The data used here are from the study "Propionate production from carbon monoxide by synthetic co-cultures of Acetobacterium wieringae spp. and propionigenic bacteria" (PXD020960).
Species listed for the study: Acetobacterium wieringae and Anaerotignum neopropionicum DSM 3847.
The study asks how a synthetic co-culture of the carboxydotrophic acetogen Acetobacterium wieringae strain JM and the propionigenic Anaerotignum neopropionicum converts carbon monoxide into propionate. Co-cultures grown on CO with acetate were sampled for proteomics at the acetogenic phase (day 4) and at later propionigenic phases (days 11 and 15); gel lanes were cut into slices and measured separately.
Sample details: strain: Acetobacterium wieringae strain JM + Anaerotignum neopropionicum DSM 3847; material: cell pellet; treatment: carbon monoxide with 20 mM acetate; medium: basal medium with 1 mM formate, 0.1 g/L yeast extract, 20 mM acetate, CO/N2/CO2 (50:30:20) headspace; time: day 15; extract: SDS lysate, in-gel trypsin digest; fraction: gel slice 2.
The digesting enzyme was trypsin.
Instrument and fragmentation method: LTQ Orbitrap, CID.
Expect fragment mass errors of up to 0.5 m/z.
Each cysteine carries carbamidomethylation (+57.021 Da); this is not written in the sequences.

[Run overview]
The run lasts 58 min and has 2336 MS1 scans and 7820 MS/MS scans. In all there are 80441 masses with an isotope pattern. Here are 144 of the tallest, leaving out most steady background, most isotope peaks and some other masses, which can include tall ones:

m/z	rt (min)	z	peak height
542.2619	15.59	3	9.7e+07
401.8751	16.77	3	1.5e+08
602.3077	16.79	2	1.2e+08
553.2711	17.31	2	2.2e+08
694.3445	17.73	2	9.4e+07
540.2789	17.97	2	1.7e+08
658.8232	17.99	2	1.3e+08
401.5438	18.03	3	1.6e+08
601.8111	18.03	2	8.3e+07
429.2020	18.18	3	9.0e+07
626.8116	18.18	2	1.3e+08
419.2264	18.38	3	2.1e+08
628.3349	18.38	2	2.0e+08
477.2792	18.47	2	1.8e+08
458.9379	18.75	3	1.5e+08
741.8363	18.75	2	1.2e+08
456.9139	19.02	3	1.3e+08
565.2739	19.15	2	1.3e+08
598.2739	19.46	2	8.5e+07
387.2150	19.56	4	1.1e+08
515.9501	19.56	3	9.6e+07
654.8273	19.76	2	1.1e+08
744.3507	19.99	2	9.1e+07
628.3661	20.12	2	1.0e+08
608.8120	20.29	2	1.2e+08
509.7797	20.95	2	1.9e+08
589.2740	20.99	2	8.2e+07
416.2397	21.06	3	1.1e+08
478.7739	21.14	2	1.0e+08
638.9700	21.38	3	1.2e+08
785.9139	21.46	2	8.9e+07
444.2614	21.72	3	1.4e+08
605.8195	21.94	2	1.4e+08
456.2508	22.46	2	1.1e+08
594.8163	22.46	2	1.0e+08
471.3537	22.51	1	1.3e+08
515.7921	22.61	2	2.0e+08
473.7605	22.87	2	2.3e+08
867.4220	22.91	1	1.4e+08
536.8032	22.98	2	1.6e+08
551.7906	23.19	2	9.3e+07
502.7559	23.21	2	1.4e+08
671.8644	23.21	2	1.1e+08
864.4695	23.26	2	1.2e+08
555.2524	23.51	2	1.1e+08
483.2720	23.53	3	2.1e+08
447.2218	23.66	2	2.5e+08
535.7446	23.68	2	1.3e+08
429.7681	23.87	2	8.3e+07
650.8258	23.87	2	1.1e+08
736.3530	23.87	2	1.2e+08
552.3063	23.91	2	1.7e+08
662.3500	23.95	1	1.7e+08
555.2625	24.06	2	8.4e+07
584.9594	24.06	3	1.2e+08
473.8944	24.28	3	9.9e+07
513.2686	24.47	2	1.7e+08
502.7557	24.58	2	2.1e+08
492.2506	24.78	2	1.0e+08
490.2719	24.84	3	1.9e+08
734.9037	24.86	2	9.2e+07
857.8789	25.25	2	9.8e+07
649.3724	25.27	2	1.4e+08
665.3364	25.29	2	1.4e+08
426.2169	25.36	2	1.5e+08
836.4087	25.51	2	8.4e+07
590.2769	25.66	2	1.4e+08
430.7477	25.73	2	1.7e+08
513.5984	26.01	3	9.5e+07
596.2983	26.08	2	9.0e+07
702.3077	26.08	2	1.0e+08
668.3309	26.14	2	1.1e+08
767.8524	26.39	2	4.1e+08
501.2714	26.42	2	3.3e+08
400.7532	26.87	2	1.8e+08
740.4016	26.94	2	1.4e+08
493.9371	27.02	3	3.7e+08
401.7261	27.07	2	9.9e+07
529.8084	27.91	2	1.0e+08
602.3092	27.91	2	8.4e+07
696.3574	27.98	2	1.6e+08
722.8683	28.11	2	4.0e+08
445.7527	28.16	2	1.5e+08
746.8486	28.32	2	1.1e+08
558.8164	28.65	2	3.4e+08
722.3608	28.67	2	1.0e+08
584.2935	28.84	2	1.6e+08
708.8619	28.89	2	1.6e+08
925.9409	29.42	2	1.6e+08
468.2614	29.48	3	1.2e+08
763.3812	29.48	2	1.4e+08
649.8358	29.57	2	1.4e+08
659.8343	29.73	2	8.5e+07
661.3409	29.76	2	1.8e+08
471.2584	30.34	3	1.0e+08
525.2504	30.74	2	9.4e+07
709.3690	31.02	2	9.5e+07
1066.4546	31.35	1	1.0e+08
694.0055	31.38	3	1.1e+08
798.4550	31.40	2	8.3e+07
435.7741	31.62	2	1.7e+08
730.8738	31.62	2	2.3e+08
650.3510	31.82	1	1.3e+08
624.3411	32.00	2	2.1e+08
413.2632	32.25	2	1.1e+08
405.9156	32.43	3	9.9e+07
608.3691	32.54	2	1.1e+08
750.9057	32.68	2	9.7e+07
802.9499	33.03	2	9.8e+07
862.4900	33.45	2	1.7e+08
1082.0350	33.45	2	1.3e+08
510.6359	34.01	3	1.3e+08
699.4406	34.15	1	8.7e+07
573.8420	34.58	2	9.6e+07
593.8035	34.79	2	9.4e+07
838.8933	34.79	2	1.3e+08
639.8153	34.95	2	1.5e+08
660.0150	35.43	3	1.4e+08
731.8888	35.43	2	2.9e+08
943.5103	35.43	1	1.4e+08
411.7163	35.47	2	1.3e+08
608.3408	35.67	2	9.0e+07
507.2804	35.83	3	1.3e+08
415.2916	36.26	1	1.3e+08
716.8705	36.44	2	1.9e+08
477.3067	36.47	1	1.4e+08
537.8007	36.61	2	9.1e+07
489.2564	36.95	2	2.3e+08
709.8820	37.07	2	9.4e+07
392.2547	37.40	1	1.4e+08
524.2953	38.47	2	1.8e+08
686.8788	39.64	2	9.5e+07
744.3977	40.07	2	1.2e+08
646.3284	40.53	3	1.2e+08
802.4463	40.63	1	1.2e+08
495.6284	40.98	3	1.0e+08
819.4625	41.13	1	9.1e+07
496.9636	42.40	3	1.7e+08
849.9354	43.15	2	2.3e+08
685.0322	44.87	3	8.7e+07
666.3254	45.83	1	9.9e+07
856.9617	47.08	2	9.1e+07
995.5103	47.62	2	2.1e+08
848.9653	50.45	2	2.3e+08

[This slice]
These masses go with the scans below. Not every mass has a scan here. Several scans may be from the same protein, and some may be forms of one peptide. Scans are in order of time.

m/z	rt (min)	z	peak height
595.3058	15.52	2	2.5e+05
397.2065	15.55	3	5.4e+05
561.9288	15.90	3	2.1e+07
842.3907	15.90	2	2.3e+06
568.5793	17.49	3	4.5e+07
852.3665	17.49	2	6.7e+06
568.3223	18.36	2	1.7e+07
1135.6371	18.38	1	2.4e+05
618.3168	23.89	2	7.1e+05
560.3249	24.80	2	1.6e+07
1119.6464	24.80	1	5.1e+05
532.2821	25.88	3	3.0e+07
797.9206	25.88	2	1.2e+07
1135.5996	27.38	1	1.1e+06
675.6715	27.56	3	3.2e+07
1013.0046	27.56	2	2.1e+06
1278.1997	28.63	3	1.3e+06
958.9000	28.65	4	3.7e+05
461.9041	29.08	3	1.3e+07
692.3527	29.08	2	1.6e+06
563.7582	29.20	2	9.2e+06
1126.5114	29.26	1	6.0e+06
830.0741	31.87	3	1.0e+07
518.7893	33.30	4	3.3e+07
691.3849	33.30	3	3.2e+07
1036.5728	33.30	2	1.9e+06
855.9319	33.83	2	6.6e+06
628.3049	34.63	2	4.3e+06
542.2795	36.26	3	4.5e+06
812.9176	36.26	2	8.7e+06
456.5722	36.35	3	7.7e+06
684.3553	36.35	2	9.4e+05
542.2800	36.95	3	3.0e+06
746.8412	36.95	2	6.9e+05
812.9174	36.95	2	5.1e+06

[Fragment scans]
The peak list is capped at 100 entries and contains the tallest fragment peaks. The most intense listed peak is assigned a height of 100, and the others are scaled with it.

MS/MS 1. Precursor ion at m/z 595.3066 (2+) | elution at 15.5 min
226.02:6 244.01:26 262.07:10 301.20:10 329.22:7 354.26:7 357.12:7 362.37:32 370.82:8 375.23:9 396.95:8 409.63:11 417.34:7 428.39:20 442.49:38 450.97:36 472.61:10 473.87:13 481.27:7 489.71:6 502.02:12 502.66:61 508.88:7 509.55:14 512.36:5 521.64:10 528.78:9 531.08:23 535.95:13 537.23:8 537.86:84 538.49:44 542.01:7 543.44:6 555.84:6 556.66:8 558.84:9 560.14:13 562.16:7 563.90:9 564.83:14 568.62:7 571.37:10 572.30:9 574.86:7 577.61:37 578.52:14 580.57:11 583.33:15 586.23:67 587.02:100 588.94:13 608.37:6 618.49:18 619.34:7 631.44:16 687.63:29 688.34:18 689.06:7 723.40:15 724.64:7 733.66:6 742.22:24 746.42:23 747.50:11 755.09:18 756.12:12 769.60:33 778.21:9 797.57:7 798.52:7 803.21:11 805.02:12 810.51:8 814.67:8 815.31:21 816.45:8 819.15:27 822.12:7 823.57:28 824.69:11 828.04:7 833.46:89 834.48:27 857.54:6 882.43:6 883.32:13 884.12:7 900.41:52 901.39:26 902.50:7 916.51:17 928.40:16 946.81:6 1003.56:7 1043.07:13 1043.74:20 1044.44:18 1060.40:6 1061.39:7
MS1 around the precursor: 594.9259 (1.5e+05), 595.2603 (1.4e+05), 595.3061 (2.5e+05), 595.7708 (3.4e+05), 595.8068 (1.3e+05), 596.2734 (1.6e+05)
Peak labels: {"262.07": "y2 +DK", "375.23": "y3 +L", "618.49": "y5 +NE", "746.42": "y6 +K", "833.46": "y7 +S", "417.34": "y7++", "473.87": "y8++ +L", "1003.56": "y9 +G", "502.66": "y9++", "537.86": "y10++ +A", "244.01": "b3 +DAG", "815.31": "b8", "928.40": "b9 +L", "226.02": "b3-H2O", "329.22": "a4", "586.23": "precursor-H2O++", "619.34": "y5 isotope", "747.50": "y6 isotope", "816.45": "b8 isotope", "834.48": "y7 isotope"}
What it could be: {"DAGLSKNELDK": 0.99}
Source protein: Chaperone protein DnaK (dnaK, A0A5D0WN69, Acetobacterium wieringae)

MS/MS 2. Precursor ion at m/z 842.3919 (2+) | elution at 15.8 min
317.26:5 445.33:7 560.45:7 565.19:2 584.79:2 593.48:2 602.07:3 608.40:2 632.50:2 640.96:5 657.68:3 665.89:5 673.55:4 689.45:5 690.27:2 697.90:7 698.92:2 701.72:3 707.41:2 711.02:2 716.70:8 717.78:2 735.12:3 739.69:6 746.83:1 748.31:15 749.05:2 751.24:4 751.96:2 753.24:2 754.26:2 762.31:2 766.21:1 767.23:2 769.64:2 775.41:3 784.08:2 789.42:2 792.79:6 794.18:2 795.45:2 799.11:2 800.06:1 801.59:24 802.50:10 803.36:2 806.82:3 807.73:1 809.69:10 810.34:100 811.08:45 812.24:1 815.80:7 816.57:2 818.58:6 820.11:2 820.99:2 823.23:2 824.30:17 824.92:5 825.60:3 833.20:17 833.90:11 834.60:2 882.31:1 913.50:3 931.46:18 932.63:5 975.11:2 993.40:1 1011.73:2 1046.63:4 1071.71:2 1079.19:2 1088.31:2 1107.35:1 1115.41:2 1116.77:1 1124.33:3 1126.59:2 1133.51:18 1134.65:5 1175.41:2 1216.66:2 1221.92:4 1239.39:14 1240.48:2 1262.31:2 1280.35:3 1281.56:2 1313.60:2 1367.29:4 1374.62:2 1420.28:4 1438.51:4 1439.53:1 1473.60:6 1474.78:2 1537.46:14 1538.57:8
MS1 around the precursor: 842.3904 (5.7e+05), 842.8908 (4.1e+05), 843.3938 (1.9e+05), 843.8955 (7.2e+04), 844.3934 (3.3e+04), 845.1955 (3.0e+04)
Peak labels: {"317.26": "y3 +AVK", "445.33": "y4 +K", "560.45": "y5 +D", "673.55": "y6 +I", "931.46": "y8 +EE", "1046.63": "y9 +D", "1133.51": "y10 +S", "640.96": "y11++ +M[Oxidation]", "697.90": "y12++ +N", "748.31": "y13++ +T", "753.24": "b7", "1124.33": "b10 +EEI", "1239.39": "b11 +D", "1438.51": "b13 +KA", "1537.46": "b14 +V", "913.50": "y8-H2O", "1115.41": "y10-H2O", "735.12": "b7-H2O", "833.20": "precursor-H2O++", "932.63": "y8 isotope", "1134.65": "y10 isotope", "1240.48": "b11 isotope", "1439.53": "b13 isotope", "1538.57": "b14 isotope"}
What it could be: {"STTNM[Oxidation]SDEEIDKAVK": 0.99}
Source protein: Chaperone protein DnaK (dnaK, A0A5D0WN69, Acetobacterium wieringae)

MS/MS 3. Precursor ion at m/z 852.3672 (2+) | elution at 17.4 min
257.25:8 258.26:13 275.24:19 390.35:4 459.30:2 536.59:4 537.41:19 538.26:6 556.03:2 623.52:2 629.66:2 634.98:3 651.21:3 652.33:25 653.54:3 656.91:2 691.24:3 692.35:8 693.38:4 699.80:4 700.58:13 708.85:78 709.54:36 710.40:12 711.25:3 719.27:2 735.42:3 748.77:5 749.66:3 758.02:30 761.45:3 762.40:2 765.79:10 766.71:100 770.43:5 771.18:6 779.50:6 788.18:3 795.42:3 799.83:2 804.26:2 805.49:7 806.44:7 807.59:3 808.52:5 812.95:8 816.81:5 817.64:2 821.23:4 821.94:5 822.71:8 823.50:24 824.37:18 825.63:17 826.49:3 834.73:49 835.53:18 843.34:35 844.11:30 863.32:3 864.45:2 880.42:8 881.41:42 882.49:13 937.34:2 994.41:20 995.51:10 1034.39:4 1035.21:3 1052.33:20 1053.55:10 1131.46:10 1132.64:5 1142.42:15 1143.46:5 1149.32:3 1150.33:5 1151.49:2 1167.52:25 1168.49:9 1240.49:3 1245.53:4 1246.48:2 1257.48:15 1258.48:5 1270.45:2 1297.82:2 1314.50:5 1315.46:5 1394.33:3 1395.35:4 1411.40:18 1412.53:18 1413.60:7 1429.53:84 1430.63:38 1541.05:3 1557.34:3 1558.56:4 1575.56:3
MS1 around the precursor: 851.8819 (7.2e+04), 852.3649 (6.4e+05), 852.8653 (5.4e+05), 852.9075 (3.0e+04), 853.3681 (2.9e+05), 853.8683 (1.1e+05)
Peak labels: {"275.24": "y2 +QK", "390.35": "y3 +D", "537.41": "y4 +F", "652.33": "y5 +D", "824.37": "y7 +GD", "881.41": "y8 +G", "994.41": "y9 +L", "1131.46": "y10 +H", "1245.53": "y11 +N", "708.85": "y13++ +GN", "766.71": "y14++ +N[Deamidated]", "459.30": "b5", "823.50": "b8 +NHL", "880.42": "b9 +G", "937.34": "b10 +G", "1052.33": "b11 +D", "1167.52": "b12 +D", "1314.50": "b13 +F", "1429.53": "b14 +D", "257.25": "y2-H2O", "258.26": "y2-NH3", "692.35": "b7-H2O", "805.49": "b8-H2O", "1034.39": "b11-H2O", "1412.53": "b14-NH3", "795.42": "a8", "843.34": "precursor-H2O++", "538.26": "y4 isotope", "882.49": "y8 isotope", "995.51": "y9 isotope", "1035.21": "b11-H2O isotope", "1132.64": "y10 isotope", "1168.49": "b12 isotope", "1246.48": "y11 isotope", "1315.46": "b13 isotope", "1413.60": "b14-NH3 isotope", "1430.63": "b14 isotope"}
What it could be: {"ATN[Deamidated]GNNHLGGDDFDQK": 0.90}
Source protein: Chaperone protein DnaK (dnaK, A0A5D0WN69, Acetobacterium wieringae)

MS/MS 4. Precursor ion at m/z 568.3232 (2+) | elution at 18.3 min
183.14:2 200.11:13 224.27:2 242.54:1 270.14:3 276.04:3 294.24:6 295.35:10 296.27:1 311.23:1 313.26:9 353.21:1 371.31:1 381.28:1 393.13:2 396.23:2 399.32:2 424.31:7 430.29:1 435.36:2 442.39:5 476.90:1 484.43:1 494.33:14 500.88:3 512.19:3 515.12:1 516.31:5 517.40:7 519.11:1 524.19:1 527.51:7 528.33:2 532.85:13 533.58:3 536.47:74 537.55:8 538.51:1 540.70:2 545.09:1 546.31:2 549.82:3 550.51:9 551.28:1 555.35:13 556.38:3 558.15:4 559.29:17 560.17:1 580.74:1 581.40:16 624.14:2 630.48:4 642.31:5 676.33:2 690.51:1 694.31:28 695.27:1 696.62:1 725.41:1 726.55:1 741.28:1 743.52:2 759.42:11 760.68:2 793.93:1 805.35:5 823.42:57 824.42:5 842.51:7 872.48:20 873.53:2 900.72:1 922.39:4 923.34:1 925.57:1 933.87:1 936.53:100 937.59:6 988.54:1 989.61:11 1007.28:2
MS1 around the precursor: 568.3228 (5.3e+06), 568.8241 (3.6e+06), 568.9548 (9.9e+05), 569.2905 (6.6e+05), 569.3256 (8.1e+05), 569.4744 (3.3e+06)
Peak labels: {"294.24": "y2 +M[Oxidation]K", "494.33": "y4 +TV", "581.40": "y5 +S", "694.31": "y6 +L", "823.42": "y7 +E", "936.53": "y8 +I", "532.85": "y9++ +K", "200.11": "b2 +AK", "313.26": "b3 +I", "442.39": "b4 +E", "555.35": "b5 +L", "642.31": "b6 +S", "842.51": "b8 +TV", "989.61": "b9 +M[Oxidation]", "676.33": "y6-H2O", "805.35": "y7-H2O", "183.14": "b2-NH3", "295.35": "b3-H2O", "424.31": "b4-H2O", "559.29": "precursor-H2O++", "556.38": "b5 isotope", "695.27": "y6 isotope", "937.59": "y8 isotope"}
What it could be: {"AKIELSTVM[Oxidation]K": 0.99}
Source protein: Chaperone protein DnaK (dnaK, A0A5D0WN69, Acetobacterium wieringae)

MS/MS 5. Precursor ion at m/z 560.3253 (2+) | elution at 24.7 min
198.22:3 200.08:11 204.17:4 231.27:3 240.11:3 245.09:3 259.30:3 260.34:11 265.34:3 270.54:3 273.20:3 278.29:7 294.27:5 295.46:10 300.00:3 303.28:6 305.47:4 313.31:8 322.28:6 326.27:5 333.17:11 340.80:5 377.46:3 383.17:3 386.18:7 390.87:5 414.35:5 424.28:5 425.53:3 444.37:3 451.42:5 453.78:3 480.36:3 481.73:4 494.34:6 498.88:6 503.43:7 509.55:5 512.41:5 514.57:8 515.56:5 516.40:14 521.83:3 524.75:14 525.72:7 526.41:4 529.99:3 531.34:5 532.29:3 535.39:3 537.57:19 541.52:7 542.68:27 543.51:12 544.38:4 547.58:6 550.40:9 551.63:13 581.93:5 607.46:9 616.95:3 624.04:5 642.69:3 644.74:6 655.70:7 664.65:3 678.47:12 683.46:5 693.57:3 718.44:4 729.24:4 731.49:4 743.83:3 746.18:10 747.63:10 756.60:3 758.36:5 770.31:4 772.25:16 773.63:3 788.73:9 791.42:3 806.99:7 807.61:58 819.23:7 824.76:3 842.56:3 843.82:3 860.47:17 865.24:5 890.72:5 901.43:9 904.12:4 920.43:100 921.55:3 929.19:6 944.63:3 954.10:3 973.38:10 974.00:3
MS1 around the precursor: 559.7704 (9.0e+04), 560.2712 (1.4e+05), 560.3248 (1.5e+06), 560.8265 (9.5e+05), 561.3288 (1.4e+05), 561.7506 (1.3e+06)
Compared with scan 4, the neutral mass is about 16.00 Da lighter. The peaks in common include scan 4's b2, b3 and b8. Moved by the same mass, divided by the ion's charge: scan 4's b9 to 973.38, y6 to 678.47, y7 to 807.61, y8 to 920.43, y9++ to 524.75.
Peak labels: {"678.47": "y6", "807.61": "y7 +E", "920.43": "y8 +I", "524.75": "y9++ +K", "200.08": "b2 +AK", "313.31": "b3 +I", "842.56": "b8", "973.38": "b9 +M", "424.28": "b4-H2O", "414.35": "a4", "551.63": "precursor-H2O++", "921.55": "y8 isotope"}
What it could be: {"AKIELSTVMK": 0.99}
Source protein: Chaperone protein DnaK (dnaK, A0A5D0WN69, Acetobacterium wieringae)

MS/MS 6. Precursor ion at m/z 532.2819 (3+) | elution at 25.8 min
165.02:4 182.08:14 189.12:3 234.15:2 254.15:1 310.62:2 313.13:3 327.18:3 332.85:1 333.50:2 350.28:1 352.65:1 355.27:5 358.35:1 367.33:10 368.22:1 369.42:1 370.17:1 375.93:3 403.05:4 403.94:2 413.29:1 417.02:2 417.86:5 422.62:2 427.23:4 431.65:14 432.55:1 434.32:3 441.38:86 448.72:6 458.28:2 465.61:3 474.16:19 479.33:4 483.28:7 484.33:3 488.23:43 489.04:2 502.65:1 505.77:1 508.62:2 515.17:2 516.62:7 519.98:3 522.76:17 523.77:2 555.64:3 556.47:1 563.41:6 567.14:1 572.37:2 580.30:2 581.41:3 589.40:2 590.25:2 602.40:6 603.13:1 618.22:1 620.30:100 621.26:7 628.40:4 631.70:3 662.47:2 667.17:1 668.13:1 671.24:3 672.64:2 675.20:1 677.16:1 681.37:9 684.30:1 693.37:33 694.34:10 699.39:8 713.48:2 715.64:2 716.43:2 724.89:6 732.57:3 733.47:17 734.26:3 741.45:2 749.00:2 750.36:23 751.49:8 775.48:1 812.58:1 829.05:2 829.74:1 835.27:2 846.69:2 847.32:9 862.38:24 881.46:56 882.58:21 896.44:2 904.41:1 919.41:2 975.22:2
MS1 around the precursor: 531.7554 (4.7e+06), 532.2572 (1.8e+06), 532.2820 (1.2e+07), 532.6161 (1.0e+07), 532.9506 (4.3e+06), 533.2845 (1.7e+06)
Peak labels: {"234.15": "y2 +SK", "434.32": "y4 +TV", "563.41": "y5 +E", "620.30": "y6 +G", "733.47": "y7 +L", "367.33": "y7++", "896.44": "y8 +Y", "448.72": "y8++", "628.40": "b6", "699.39": "b7 +A", "862.38": "b8 +Y", "431.65": "b8++", "488.23": "b9++ +L", "581.41": "b11++ +GE", "724.89": "b14++ +TVS", "602.40": "y6-H2O", "681.37": "b13++ or b7-H2O", "621.26": "y6 isotope"}
What it could be: {"LKADAEAYLGETVSK": 0.99}
Source protein: Chaperone protein DnaK (dnaK, A0A5D0WN69, Acetobacterium wieringae)

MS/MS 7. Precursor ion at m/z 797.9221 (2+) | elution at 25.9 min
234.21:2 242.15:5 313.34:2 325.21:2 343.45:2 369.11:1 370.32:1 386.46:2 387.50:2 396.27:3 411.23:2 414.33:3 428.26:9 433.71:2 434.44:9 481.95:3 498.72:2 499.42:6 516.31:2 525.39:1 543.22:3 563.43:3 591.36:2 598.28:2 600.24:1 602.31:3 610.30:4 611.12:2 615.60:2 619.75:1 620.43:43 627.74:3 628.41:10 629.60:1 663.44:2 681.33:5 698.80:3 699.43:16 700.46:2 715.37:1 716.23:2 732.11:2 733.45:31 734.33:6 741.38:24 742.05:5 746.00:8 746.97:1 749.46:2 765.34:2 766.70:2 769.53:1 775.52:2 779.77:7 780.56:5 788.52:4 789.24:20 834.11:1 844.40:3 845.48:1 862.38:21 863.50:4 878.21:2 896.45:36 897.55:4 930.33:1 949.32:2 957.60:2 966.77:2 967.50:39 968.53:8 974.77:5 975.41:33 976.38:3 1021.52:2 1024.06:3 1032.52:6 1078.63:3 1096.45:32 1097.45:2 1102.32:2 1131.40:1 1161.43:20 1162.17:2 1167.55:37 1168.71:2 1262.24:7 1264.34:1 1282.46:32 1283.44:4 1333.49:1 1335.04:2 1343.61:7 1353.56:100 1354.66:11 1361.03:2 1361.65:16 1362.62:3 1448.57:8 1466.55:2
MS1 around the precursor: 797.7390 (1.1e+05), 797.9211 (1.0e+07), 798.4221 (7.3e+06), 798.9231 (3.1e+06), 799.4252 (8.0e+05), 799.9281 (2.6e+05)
Same neutral mass as scan 6, at another charge and at about the same time. The peaks in common include scan 6's b6, b7, b8, y4, y5, y6, y7 and y8.
Peak labels: {"434.44": "y4", "563.43": "y5 +E", "620.43": "y6 +G", "733.45": "y7 +L", "896.45": "y8 +Y", "967.50": "y9 +A", "1096.45": "y10 +E", "1167.55": "y11 +A", "1282.46": "y12 +D", "1353.56": "y13 +A", "741.38": "y14++ +K", "242.15": "b2 +LK", "313.34": "b3 +A", "428.26": "b4 +D", "499.42": "b5 +A", "628.41": "b6 +E", "699.43": "b7 +A", "862.38": "b8 +Y", "975.41": "b9 +L", "1032.52": "b10 +G", "1161.43": "b11 +E", "1361.65": "b13 +TV", "1448.57": "b14 +S", "602.31": "y6-H2O", "1078.63": "y10-H2O", "610.30": "b6-H2O", "681.33": "b7-H2O", "844.40": "b8-H2O", "1343.61": "b13-H2O", "629.60": "b6 isotope", "700.46": "b7 isotope", "734.33": "y7 isotope", "863.50": "b8 isotope", "897.55": "y8 isotope", "968.53": "y9 isotope", "976.38": "b9 isotope", "1097.45": "y10 isotope", "1168.71": "y11 isotope", "1283.44": "y12 isotope", "1354.66": "y13 isotope", "1362.62": "b13 isotope"}
What it could be: {"LKADAEAYLGETVSK": 0.99}
Source protein: Chaperone protein DnaK (dnaK, A0A5D0WN69, Acetobacterium wieringae)

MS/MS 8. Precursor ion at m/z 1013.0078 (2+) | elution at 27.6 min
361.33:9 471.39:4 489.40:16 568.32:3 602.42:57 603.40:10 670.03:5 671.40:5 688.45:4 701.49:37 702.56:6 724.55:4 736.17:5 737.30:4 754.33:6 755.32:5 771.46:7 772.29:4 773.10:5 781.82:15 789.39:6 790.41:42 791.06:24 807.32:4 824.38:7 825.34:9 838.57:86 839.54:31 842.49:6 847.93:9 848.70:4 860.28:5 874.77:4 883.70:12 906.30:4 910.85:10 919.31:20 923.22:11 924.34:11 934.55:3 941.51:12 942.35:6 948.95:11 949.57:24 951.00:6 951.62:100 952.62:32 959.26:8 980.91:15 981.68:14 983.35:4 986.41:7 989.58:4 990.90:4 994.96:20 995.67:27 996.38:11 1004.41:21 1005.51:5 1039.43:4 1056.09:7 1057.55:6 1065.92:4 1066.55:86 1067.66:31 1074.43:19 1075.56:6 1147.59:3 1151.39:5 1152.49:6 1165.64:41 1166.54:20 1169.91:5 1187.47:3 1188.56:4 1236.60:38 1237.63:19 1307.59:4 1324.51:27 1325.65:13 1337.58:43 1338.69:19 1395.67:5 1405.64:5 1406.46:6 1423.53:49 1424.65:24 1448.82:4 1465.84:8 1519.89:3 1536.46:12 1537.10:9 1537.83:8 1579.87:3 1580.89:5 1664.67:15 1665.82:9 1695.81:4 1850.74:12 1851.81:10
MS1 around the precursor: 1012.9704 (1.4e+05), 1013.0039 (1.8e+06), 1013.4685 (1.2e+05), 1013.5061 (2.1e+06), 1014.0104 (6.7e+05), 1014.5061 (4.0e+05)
Peak labels: {"361.33": "y3 +GER", "489.40": "y4 +Q", "602.42": "y5 +L", "701.49": "y6 +V", "838.57": "y7 +H", "951.62": "y8 +I", "1066.55": "y9 +D", "1165.64": "y10 +V", "1236.60": "y11 +A", "1337.58": "y12 +T", "1465.84": "y13 +Q", "1579.87": "y14 +N", "790.41": "y14++", "847.93": "y15++ +D", "883.70": "y16++ +A", "919.31": "y17++ +A", "688.45": "b7", "789.39": "b8 +T", "860.28": "b9 +A", "959.26": "b10 +V", "1074.43": "b11 +D", "1187.47": "b12 +I", "1324.51": "b13 +H", "1423.53": "b14 +V", "1664.67": "b16 +LQ", "1850.74": "b18 +GE", "934.55": "y8-NH3", "1147.59": "y10-H2O", "1448.82": "y13-NH3", "671.40": "b7-NH3", "771.46": "b8-H2O", "842.49": "b9-H2O", "941.51": "b10-H2O", "1057.55": "b11-NH3", "1307.59": "b13-NH3", "1405.64": "b14-H2O", "1395.67": "a14", "603.40": "y5 isotope", "702.56": "y6 isotope", "839.54": "y7 isotope", "952.62": "y8 isotope", "1067.66": "y9 isotope", "1075.56": "b11 isotope", "1166.54": "y10 isotope", "1237.63": "y11 isotope", "1325.65": "b13 isotope", "1338.69": "y12 isotope", "1424.65": "b14 isotope", "1665.82": "b16 isotope", "1851.81": "b18 isotope"}
What it could be: {"STAADNQTAVDIHVLQGER": 0.99}
Source protein: Chaperone protein DnaK (dnaK, A0A5D0WN69, Acetobacterium wieringae)

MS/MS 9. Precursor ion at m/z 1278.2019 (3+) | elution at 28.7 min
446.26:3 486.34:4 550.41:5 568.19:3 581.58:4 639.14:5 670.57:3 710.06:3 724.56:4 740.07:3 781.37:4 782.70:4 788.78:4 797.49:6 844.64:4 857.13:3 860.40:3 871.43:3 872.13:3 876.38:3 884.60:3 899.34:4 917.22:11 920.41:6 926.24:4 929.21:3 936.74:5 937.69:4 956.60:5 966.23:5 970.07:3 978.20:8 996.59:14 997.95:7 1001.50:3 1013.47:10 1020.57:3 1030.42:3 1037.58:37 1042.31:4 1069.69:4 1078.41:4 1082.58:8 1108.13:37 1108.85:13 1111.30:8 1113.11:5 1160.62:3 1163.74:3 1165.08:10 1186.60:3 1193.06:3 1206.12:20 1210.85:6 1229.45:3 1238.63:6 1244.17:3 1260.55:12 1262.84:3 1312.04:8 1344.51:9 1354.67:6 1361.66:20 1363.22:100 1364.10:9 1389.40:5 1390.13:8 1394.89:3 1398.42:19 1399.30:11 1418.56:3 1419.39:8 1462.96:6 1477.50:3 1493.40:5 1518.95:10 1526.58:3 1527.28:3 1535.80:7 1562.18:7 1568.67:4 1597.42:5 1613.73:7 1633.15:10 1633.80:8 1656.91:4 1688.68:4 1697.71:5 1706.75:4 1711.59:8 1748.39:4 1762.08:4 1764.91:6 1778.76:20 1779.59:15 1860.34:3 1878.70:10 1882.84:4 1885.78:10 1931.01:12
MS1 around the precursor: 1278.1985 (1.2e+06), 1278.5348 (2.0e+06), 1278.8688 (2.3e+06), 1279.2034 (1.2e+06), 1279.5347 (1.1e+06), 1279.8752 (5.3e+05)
Peak labels: {"996.59": "y8", "1711.59": "y15", "978.20": "y17++ +DQ", "1013.47": "y18++ +A", "1363.22": "y24++", "1398.42": "y25++ +A", "1562.18": "y28++ +AQQ", "1633.15": "y30++ +AA", "568.19": "b4", "639.14": "b5 +A", "781.37": "b7 +AA", "1037.58": "b9 +QQ", "1108.13": "b10 +A", "1706.75": "b15", "1878.70": "b17 +TA", "1312.04": "b24++", "1361.66": "b25++ +V", "1419.39": "b26++ +D", "1518.95": "b28++ +AE", "486.34": "y4-H2O"}
What it could be: {"M[Oxidation]YEQAAAQQAPDEQETADQGDDDVVDAEYEEVKE": 0.99}
Source protein: Chaperone protein DnaK (dnaK, A0A5D0WN69, Acetobacterium wieringae)

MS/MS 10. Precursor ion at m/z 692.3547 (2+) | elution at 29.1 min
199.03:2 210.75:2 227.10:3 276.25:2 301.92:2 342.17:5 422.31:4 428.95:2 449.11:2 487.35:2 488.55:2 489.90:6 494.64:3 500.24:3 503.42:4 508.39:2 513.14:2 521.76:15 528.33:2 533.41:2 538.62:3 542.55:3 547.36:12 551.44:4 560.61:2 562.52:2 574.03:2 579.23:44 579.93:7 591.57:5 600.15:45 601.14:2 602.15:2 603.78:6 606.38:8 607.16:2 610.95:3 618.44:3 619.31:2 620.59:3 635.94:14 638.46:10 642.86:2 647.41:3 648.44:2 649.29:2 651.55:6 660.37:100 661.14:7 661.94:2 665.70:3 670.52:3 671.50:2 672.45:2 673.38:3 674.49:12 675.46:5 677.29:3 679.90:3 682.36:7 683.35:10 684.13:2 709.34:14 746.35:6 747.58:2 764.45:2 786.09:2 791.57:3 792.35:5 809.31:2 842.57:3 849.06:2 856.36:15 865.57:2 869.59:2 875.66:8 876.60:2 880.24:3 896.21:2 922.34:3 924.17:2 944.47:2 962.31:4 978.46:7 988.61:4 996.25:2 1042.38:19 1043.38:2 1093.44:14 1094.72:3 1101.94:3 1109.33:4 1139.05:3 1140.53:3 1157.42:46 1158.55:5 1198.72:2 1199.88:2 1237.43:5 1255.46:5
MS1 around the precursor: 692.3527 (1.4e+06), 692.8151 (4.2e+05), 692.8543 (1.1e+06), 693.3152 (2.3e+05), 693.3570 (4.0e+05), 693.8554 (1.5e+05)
Peak labels: {"422.31": "y3 +FKK", "551.44": "y4 +E", "638.46": "y5 +S", "709.34": "y6 +A", "856.36": "y7 +M[Oxidation]", "1042.38": "y8 +W", "521.76": "y8++", "1157.42": "y9 +D", "579.23": "y9++", "635.94": "y10++ +I", "227.10": "b2 +II", "342.17": "b3 +D", "528.33": "b4 +W", "746.35": "b6 +M[Oxidation]A", "962.31": "b8 +SE", "1109.33": "b9 +F", "1237.43": "b10 +K", "1140.53": "y9-NH3", "500.24": "a4", "683.35": "precursor-H2O++", "1043.38": "y8 isotope", "1158.55": "y9 isotope"}
What it could be: {"IIDWM[Oxidation]ASEFKK": 0.99}
Source protein: Chaperone protein DnaK (dnaK, A0A5D0WN69, Acetobacterium wieringae)

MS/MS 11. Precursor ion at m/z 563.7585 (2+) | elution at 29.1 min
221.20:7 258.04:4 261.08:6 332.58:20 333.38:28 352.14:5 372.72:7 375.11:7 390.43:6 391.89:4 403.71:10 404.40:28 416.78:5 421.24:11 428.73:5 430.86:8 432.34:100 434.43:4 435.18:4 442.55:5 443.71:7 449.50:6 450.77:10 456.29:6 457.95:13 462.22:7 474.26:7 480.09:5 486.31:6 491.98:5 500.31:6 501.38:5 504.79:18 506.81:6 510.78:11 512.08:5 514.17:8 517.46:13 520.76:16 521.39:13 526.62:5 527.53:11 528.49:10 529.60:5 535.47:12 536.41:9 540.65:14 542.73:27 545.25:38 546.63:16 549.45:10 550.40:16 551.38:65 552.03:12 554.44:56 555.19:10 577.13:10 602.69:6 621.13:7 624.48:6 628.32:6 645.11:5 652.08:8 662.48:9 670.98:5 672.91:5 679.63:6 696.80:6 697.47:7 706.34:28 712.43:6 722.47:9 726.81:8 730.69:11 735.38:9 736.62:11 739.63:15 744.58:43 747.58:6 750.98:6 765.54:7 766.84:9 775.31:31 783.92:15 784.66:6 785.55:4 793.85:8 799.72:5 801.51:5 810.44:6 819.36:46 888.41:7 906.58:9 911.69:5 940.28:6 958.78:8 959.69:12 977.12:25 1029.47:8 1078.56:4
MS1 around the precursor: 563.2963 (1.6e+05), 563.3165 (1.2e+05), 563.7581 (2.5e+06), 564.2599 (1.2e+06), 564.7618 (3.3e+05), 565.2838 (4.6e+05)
Peak labels: {"221.20": "y2 +AM", "421.24": "y4 +IS", "550.40": "y5 +E", "775.31": "y7 +PQ", "352.14": "b3 +SYT", "577.13": "b5 +PQ", "706.34": "b6 +E", "819.36": "b7 +I", "906.58": "b8 +S", "888.41": "b8-H2O", "554.44": "precursor-H2O++"}
What it could be: {"SYTPQEISAM": 0.99}
Source protein: Chaperone protein DnaK (dnaK, A0A5D0WN69, Acetobacterium wieringae)

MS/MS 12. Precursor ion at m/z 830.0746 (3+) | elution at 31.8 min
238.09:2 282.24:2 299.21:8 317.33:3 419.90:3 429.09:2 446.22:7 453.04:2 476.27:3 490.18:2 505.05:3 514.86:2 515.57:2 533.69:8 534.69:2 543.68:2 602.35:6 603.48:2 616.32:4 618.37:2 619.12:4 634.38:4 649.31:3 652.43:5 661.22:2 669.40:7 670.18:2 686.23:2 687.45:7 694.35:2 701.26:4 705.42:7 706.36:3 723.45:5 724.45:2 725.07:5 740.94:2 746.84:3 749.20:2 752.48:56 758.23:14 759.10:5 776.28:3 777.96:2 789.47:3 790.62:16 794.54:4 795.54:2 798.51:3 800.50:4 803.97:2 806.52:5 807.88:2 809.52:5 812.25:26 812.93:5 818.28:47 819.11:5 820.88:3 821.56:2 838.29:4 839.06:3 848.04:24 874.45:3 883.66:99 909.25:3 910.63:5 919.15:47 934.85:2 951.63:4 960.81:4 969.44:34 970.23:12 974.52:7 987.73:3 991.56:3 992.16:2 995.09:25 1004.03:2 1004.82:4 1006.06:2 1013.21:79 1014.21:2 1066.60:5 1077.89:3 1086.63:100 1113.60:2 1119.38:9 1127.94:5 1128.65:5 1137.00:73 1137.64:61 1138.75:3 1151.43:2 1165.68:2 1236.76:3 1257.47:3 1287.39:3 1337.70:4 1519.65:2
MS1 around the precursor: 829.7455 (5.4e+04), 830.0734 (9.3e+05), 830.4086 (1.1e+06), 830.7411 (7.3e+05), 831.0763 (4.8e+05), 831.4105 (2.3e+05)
Compared with scan 8, the neutral mass is about 463.20 Da heavier. Recurring here: that scan's y8, y9, y11, y12, y14++, y15++, y16++ and y17++. Moved by the same mass: scan 8's b7 to 1151.43 (b11 here).
Peak labels: {"602.35": "y5", "701.26": "y6 +V", "951.63": "y8 +IH", "1066.60": "y9 +D", "533.69": "y9++", "1236.76": "y11 +AV", "619.12": "y11++", "1337.70": "y12 +T", "669.40": "y12++", "790.62": "y14++ +NQ", "848.04": "y15++ +D", "883.66": "y16++ +A", "919.15": "y17++ +A", "969.44": "y18++ +T", "1013.21": "y19++ +S", "1086.63": "y20++ +F", "1137.00": "y21++ +T", "317.33": "b3 +SQT", "652.43": "b6 +FST", "723.45": "b7 +A", "794.54": "b8 +A", "909.25": "b9 +D", "1151.43": "b11 +NQ", "299.21": "b3-H2O", "446.22": "b4-H2O", "634.38": "b6-H2O", "705.42": "b7-H2O", "776.28": "b8-H2O", "603.48": "y5 isotope", "724.45": "b7 isotope", "795.54": "b8 isotope"}
What it could be: {"SQTFSTAADNQTAVDIHVLQGER": 0.99}
Source protein: Chaperone protein DnaK (dnaK, A0A5D0WN69, Acetobacterium wieringae)

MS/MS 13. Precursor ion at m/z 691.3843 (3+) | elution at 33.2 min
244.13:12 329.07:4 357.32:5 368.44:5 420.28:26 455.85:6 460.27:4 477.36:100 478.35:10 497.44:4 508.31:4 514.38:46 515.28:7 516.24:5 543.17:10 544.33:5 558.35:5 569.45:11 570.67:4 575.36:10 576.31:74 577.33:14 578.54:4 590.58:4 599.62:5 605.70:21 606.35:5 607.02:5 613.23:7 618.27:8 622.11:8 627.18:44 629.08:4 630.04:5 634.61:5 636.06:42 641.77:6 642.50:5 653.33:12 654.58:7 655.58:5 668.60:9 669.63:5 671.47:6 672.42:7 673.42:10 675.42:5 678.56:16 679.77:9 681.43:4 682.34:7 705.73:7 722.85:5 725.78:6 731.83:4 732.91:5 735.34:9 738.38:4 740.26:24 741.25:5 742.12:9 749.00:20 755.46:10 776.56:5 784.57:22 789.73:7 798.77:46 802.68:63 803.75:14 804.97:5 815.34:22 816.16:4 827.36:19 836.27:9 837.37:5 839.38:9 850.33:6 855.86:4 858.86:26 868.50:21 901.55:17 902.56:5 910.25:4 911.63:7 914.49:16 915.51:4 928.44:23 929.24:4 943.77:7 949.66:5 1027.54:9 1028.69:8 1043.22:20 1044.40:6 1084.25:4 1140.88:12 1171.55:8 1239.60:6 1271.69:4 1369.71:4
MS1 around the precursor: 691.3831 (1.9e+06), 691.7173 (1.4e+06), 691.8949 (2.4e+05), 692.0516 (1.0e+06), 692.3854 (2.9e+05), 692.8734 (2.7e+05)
Compared with scan 1, this peptide measures about 882.53 Da heavier. Shared peaks include that scan's b3, b8 and b9. Moved by the same mass, divided by the ion's charge: scan 1's y7++ to 858.86 (y16++ here), y9++ to 943.77 (y18++ here).
Peak labels: {"420.28": "y4", "477.36": "y5 +G", "576.31": "y6 +V", "802.68": "y8 +IL", "901.55": "y9 +V", "858.86": "y16++", "943.77": "y18++ +GL", "653.33": "y19+++ +A", "244.13": "b3 +DAG", "357.32": "b4 +L", "815.34": "b8", "928.44": "b9 +L", "1171.55": "b11 +DK", "636.06": "b12++ +V", "749.00": "b14++ +IL", "798.77": "b15++ +V", "827.36": "b16++ +G", "949.66": "b19++ +GST", "558.35": "y6-H2O", "671.47": "y7-H2O", "672.42": "y7-NH3", "784.57": "y8-H2O", "742.12": "y14-H2O++", "740.26": "b14-H2O++ or b14-NH3++", "478.35": "y5 isotope", "577.33": "y6 isotope", "803.75": "y8 isotope", "816.16": "b8 isotope", "902.56": "y9 isotope", "929.24": "b9 isotope"}
What it could be: {"DAGLSKNELDKVILVGGSTR": 0.99}
Source protein: Chaperone protein DnaK (dnaK, A0A5D0WN69, Acetobacterium wieringae)

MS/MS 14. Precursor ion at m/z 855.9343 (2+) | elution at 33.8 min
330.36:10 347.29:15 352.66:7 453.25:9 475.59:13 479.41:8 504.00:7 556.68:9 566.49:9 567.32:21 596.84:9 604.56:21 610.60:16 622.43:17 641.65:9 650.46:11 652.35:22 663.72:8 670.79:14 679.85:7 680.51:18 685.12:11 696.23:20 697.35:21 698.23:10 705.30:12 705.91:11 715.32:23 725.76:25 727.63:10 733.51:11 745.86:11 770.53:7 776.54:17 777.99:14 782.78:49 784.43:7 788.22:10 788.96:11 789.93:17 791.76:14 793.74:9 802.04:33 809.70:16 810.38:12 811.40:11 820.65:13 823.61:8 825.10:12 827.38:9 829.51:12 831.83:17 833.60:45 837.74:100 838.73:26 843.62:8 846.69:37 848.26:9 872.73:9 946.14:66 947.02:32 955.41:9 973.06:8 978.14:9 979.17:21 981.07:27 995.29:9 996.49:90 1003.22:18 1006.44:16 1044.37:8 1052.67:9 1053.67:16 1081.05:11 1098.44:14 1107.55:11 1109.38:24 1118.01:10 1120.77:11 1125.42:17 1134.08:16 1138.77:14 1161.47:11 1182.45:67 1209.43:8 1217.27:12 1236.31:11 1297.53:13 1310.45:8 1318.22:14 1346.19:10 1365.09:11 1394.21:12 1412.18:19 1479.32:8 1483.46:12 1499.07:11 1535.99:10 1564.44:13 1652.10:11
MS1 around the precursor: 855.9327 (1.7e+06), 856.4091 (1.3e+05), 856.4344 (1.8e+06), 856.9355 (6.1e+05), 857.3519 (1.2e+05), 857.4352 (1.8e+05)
Peak labels: {"347.29": "y3 +SLK", "705.30": "y6 +TEQ", "833.60": "y7 +Q", "996.49": "y8 +Y", "1109.38": "y9 +I", "1297.53": "y11 +ST", "715.32": "b7", "1006.44": "b9 +YQ", "1107.55": "b10 +T", "697.35": "b7-H2O", "846.69": "precursor-H2O++", "698.23": "b7-H2O isotope"}
What it could be: {"NIADSTIYQTEQSLK": 0.99}
Source protein: Chaperone protein DnaK (dnaK, A0A5D0WN69, Acetobacterium wieringae)

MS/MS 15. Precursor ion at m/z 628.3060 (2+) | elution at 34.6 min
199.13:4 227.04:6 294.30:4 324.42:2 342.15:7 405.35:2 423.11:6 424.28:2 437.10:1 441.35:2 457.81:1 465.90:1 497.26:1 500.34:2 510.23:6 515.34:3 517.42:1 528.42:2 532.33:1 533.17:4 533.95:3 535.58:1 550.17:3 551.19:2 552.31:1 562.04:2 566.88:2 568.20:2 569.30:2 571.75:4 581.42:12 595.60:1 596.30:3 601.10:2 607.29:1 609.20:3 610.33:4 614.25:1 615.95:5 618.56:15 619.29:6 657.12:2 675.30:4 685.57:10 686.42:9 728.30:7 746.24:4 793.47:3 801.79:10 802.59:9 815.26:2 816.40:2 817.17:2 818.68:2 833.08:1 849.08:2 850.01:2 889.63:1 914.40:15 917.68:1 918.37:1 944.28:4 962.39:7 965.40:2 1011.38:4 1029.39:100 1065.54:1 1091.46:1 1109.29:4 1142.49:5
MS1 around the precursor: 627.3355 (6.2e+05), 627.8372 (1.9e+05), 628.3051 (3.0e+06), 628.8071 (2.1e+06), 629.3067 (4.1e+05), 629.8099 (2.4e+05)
Compared with scan 10, this peptide measures about 128.10 Da lighter. Recurring here: that scan's b2, b3, b6 and b8. Moved by the same mass, divided by the ion's charge: scan 10's y4 to 423.11 (y3 here), y6 to 581.42 (y5 here), y8 to 914.40 (y7 here), y9 to 1029.39 (y8 here), y9++ to 515.34 (y8++ here).
Peak labels: {"423.11": "y3 +EFK", "581.42": "y5 +AS", "914.40": "y7 +WM[Oxidation]", "1029.39": "y8 +D", "515.34": "y8++", "1142.49": "y9 +I", "571.75": "y9++", "227.04": "b2 +II", "342.15": "b3 +D", "675.30": "b5 +WM[Oxidation]", "746.24": "b6 +A", "962.39": "b8 +SE", "1011.38": "y8-H2O", "199.13": "a2", "619.29": "precursor-H2O++", "424.28": "y3 isotope"}
What it could be: {"IIDWM[Oxidation]ASEFK": 0.99}
Source protein: Chaperone protein DnaK (dnaK, A0A5D0WN69, Acetobacterium wieringae)

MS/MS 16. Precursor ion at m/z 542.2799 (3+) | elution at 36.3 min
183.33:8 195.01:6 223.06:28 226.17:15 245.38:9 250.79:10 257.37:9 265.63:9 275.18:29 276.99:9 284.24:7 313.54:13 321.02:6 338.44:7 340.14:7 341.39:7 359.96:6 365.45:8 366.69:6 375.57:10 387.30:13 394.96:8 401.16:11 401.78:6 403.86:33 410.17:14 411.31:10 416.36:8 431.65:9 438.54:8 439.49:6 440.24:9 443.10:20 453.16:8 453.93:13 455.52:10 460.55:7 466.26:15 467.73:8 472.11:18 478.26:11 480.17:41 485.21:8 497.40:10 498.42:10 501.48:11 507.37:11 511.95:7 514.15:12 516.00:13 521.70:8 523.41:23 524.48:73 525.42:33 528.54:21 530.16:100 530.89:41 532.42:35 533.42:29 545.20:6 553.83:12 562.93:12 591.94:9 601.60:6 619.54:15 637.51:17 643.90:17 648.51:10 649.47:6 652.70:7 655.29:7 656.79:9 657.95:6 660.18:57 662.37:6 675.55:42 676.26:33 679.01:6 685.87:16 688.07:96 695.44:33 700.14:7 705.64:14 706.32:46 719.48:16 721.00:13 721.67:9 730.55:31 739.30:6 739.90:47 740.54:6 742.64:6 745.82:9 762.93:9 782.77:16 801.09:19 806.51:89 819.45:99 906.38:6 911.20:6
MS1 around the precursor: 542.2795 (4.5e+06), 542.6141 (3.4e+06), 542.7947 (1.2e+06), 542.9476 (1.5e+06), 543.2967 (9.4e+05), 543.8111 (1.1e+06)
Relative to scan 11, the neutral mass is about 498.32 Da heavier. Recurring here: scan 11's b6, b7 and b8. Moved by the same mass: scan 11's y2 to 719.48 (y6 here).
Peak labels: {"275.18": "y2 +QK", "501.48": "y4 +IL", "648.51": "y5 +M[Oxidation]", "719.48": "y6 +A", "806.51": "y7 +S", "403.86": "y7++", "460.55": "y8++ +I", "637.51": "y11++ +PQE", "688.07": "y12++ +T", "706.32": "b6", "819.45": "b7 +I", "410.17": "b7++", "906.38": "b8 +S", "453.93": "b8++", "562.93": "b10++ +AM[Oxidation]", "619.54": "b11++ +I", "676.26": "b12++ +L", "739.90": "b13++ +Q", "223.06": "a2"}
What it could be: {"SYTPQEISAM[Oxidation]ILQK": 0.99}
Source protein: Chaperone protein DnaK (dnaK, A0A5D0WN69, Acetobacterium wieringae)

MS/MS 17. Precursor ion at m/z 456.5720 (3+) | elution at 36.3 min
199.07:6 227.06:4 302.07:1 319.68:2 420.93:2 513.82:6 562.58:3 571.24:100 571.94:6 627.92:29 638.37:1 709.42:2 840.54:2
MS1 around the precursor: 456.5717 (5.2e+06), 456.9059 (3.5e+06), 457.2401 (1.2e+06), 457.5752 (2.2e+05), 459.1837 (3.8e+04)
Relative to scan 10, this peptide measures about 16.00 Da lighter. Shared peaks include scan 10's b2, y5 and y6. Shifted by that mass, divided by the ion's charge: that scan's y7 to 840.54, y8++ to 513.82, y9++ to 571.24, y10++ to 627.92.
Peak labels: {"638.37": "y5", "709.42": "y6 +A", "840.54": "y7 +M", "513.82": "y8++ +W", "571.24": "y9++ +D", "627.92": "y10++ +I", "227.06": "b2 +II", "199.07": "a2"}
What it could be: {"IIDWMASEFKK": 0.99}
Source protein: Chaperone protein DnaK (dnaK, A0A5D0WN69, Acetobacterium wieringae)

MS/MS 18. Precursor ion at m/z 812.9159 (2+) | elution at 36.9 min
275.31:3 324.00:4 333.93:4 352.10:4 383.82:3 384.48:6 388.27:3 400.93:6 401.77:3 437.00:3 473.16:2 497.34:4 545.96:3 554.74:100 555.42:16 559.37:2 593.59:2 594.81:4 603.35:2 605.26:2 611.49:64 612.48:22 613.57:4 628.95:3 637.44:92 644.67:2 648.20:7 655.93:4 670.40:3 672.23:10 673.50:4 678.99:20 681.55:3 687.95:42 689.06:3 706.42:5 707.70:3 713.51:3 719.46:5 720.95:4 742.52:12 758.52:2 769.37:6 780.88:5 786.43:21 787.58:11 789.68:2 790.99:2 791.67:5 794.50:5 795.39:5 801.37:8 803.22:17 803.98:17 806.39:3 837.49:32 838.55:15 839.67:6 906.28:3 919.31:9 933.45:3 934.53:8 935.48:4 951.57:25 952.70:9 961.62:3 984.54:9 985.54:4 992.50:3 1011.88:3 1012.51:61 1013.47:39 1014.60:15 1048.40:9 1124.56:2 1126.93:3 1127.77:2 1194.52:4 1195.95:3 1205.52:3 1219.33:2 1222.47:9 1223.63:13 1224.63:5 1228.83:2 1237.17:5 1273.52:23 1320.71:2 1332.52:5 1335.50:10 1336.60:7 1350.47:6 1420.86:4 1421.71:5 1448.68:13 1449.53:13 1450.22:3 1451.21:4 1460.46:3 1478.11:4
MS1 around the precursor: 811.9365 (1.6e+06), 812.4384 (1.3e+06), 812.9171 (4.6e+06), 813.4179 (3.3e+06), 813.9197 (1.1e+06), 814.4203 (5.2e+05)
The same neutral mass as scan 16, at another charge. The peaks in common include that scan's b6, b8, y2, y6, y7, y11++ and y12++.
Peak labels: {"275.31": "y2 +QK", "388.27": "y3 +L", "719.46": "y6 +AM[Oxidation]I", "806.39": "y7 +S", "919.31": "y8 +I", "1048.40": "y9 +E", "1273.52": "y11 +PQ", "637.44": "y11++", "687.95": "y12++ +T", "352.10": "b3 +SYT", "706.42": "b6 +PQE", "906.28": "b8 +IS", "1124.56": "b10 +AM[Oxidation]", "678.99": "y12-H2O++", "559.37": "b5-H2O", "801.37": "b7-H2O"}
What it could be: {"SYTPQEISAM[Oxidation]ILQK": 0.99}
Source protein: Chaperone protein DnaK (dnaK, A0A5D0WN69, Acetobacterium wieringae)

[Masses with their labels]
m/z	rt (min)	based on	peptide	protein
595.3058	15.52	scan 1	DAGLSKNELDK	dnaK
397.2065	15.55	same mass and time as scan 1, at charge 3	DAGLSKNELDK	dnaK
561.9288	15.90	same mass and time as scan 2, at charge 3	STTNM[Oxidation]SDEEIDKAVK	dnaK
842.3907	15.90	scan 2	STTNM[Oxidation]SDEEIDKAVK	dnaK
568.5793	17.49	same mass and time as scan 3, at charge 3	ATN[Deamidated]GNNHLGGDDFDQK	dnaK
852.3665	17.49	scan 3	ATN[Deamidated]GNNHLGGDDFDQK	dnaK
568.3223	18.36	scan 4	AKIELSTVM[Oxidation]K	dnaK
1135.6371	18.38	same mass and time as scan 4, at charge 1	AKIELSTVM[Oxidation]K	dnaK
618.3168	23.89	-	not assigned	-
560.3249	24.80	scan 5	AKIELSTVMK	dnaK
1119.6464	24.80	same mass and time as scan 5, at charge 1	AKIELSTVMK	dnaK
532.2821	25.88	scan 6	LKADAEAYLGETVSK	dnaK
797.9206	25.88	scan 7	LKADAEAYLGETVSK	dnaK
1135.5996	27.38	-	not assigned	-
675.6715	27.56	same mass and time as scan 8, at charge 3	STAADNQTAVDIHVLQGER	dnaK
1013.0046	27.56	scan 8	STAADNQTAVDIHVLQGER	dnaK
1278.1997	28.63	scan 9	M[Oxidation]YEQAAAQQAPDEQETADQGDDDVVDAEYEEVKE	dnaK
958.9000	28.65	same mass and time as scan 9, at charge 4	M[Oxidation]YEQAAAQQAPDEQETADQGDDDVVDAEYEEVKE	dnaK
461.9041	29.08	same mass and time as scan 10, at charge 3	IIDWM[Oxidation]ASEFKK	dnaK
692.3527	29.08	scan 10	IIDWM[Oxidation]ASEFKK	dnaK
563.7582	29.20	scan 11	SYTPQEISAM	dnaK
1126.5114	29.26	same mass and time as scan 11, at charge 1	SYTPQEISAM	dnaK
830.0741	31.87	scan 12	SQTFSTAADNQTAVDIHVLQGER	dnaK
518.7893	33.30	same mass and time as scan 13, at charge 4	DAGLSKNELDKVILVGGSTR	dnaK
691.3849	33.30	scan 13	DAGLSKNELDKVILVGGSTR	dnaK
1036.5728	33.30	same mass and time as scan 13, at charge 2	DAGLSKNELDKVILVGGSTR	dnaK
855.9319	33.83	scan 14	NIADSTIYQTEQSLK	dnaK
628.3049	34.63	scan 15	IIDWM[Oxidation]ASEFK	dnaK
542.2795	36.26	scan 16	SYTPQEISAM[Oxidation]ILQK	dnaK
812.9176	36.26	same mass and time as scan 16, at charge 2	SYTPQEISAM[Oxidation]ILQK	dnaK
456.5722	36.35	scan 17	IIDWMASEFKK	dnaK
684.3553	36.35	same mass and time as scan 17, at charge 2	IIDWMASEFKK	dnaK
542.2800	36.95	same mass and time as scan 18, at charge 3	SYTPQEISAM[Oxidation]ILQK	dnaK
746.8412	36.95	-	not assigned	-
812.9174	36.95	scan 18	SYTPQEISAM[Oxidation]ILQK	dnaK

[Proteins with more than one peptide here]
- Scans 1, 2, 3, 4, 5, 6, 7, 8, 9, 10, 11, 12, 13, 14, 15, 16, 17 and 18: 14 peptides of Chaperone protein DnaK (dnaK, A0A5D0WN69, Acetobacterium wieringae). These scans cover residues 87-115, 193-219, 242-251, 299-318, 396-418, 476-490, 510-524 and 575-608 of its 608 residues.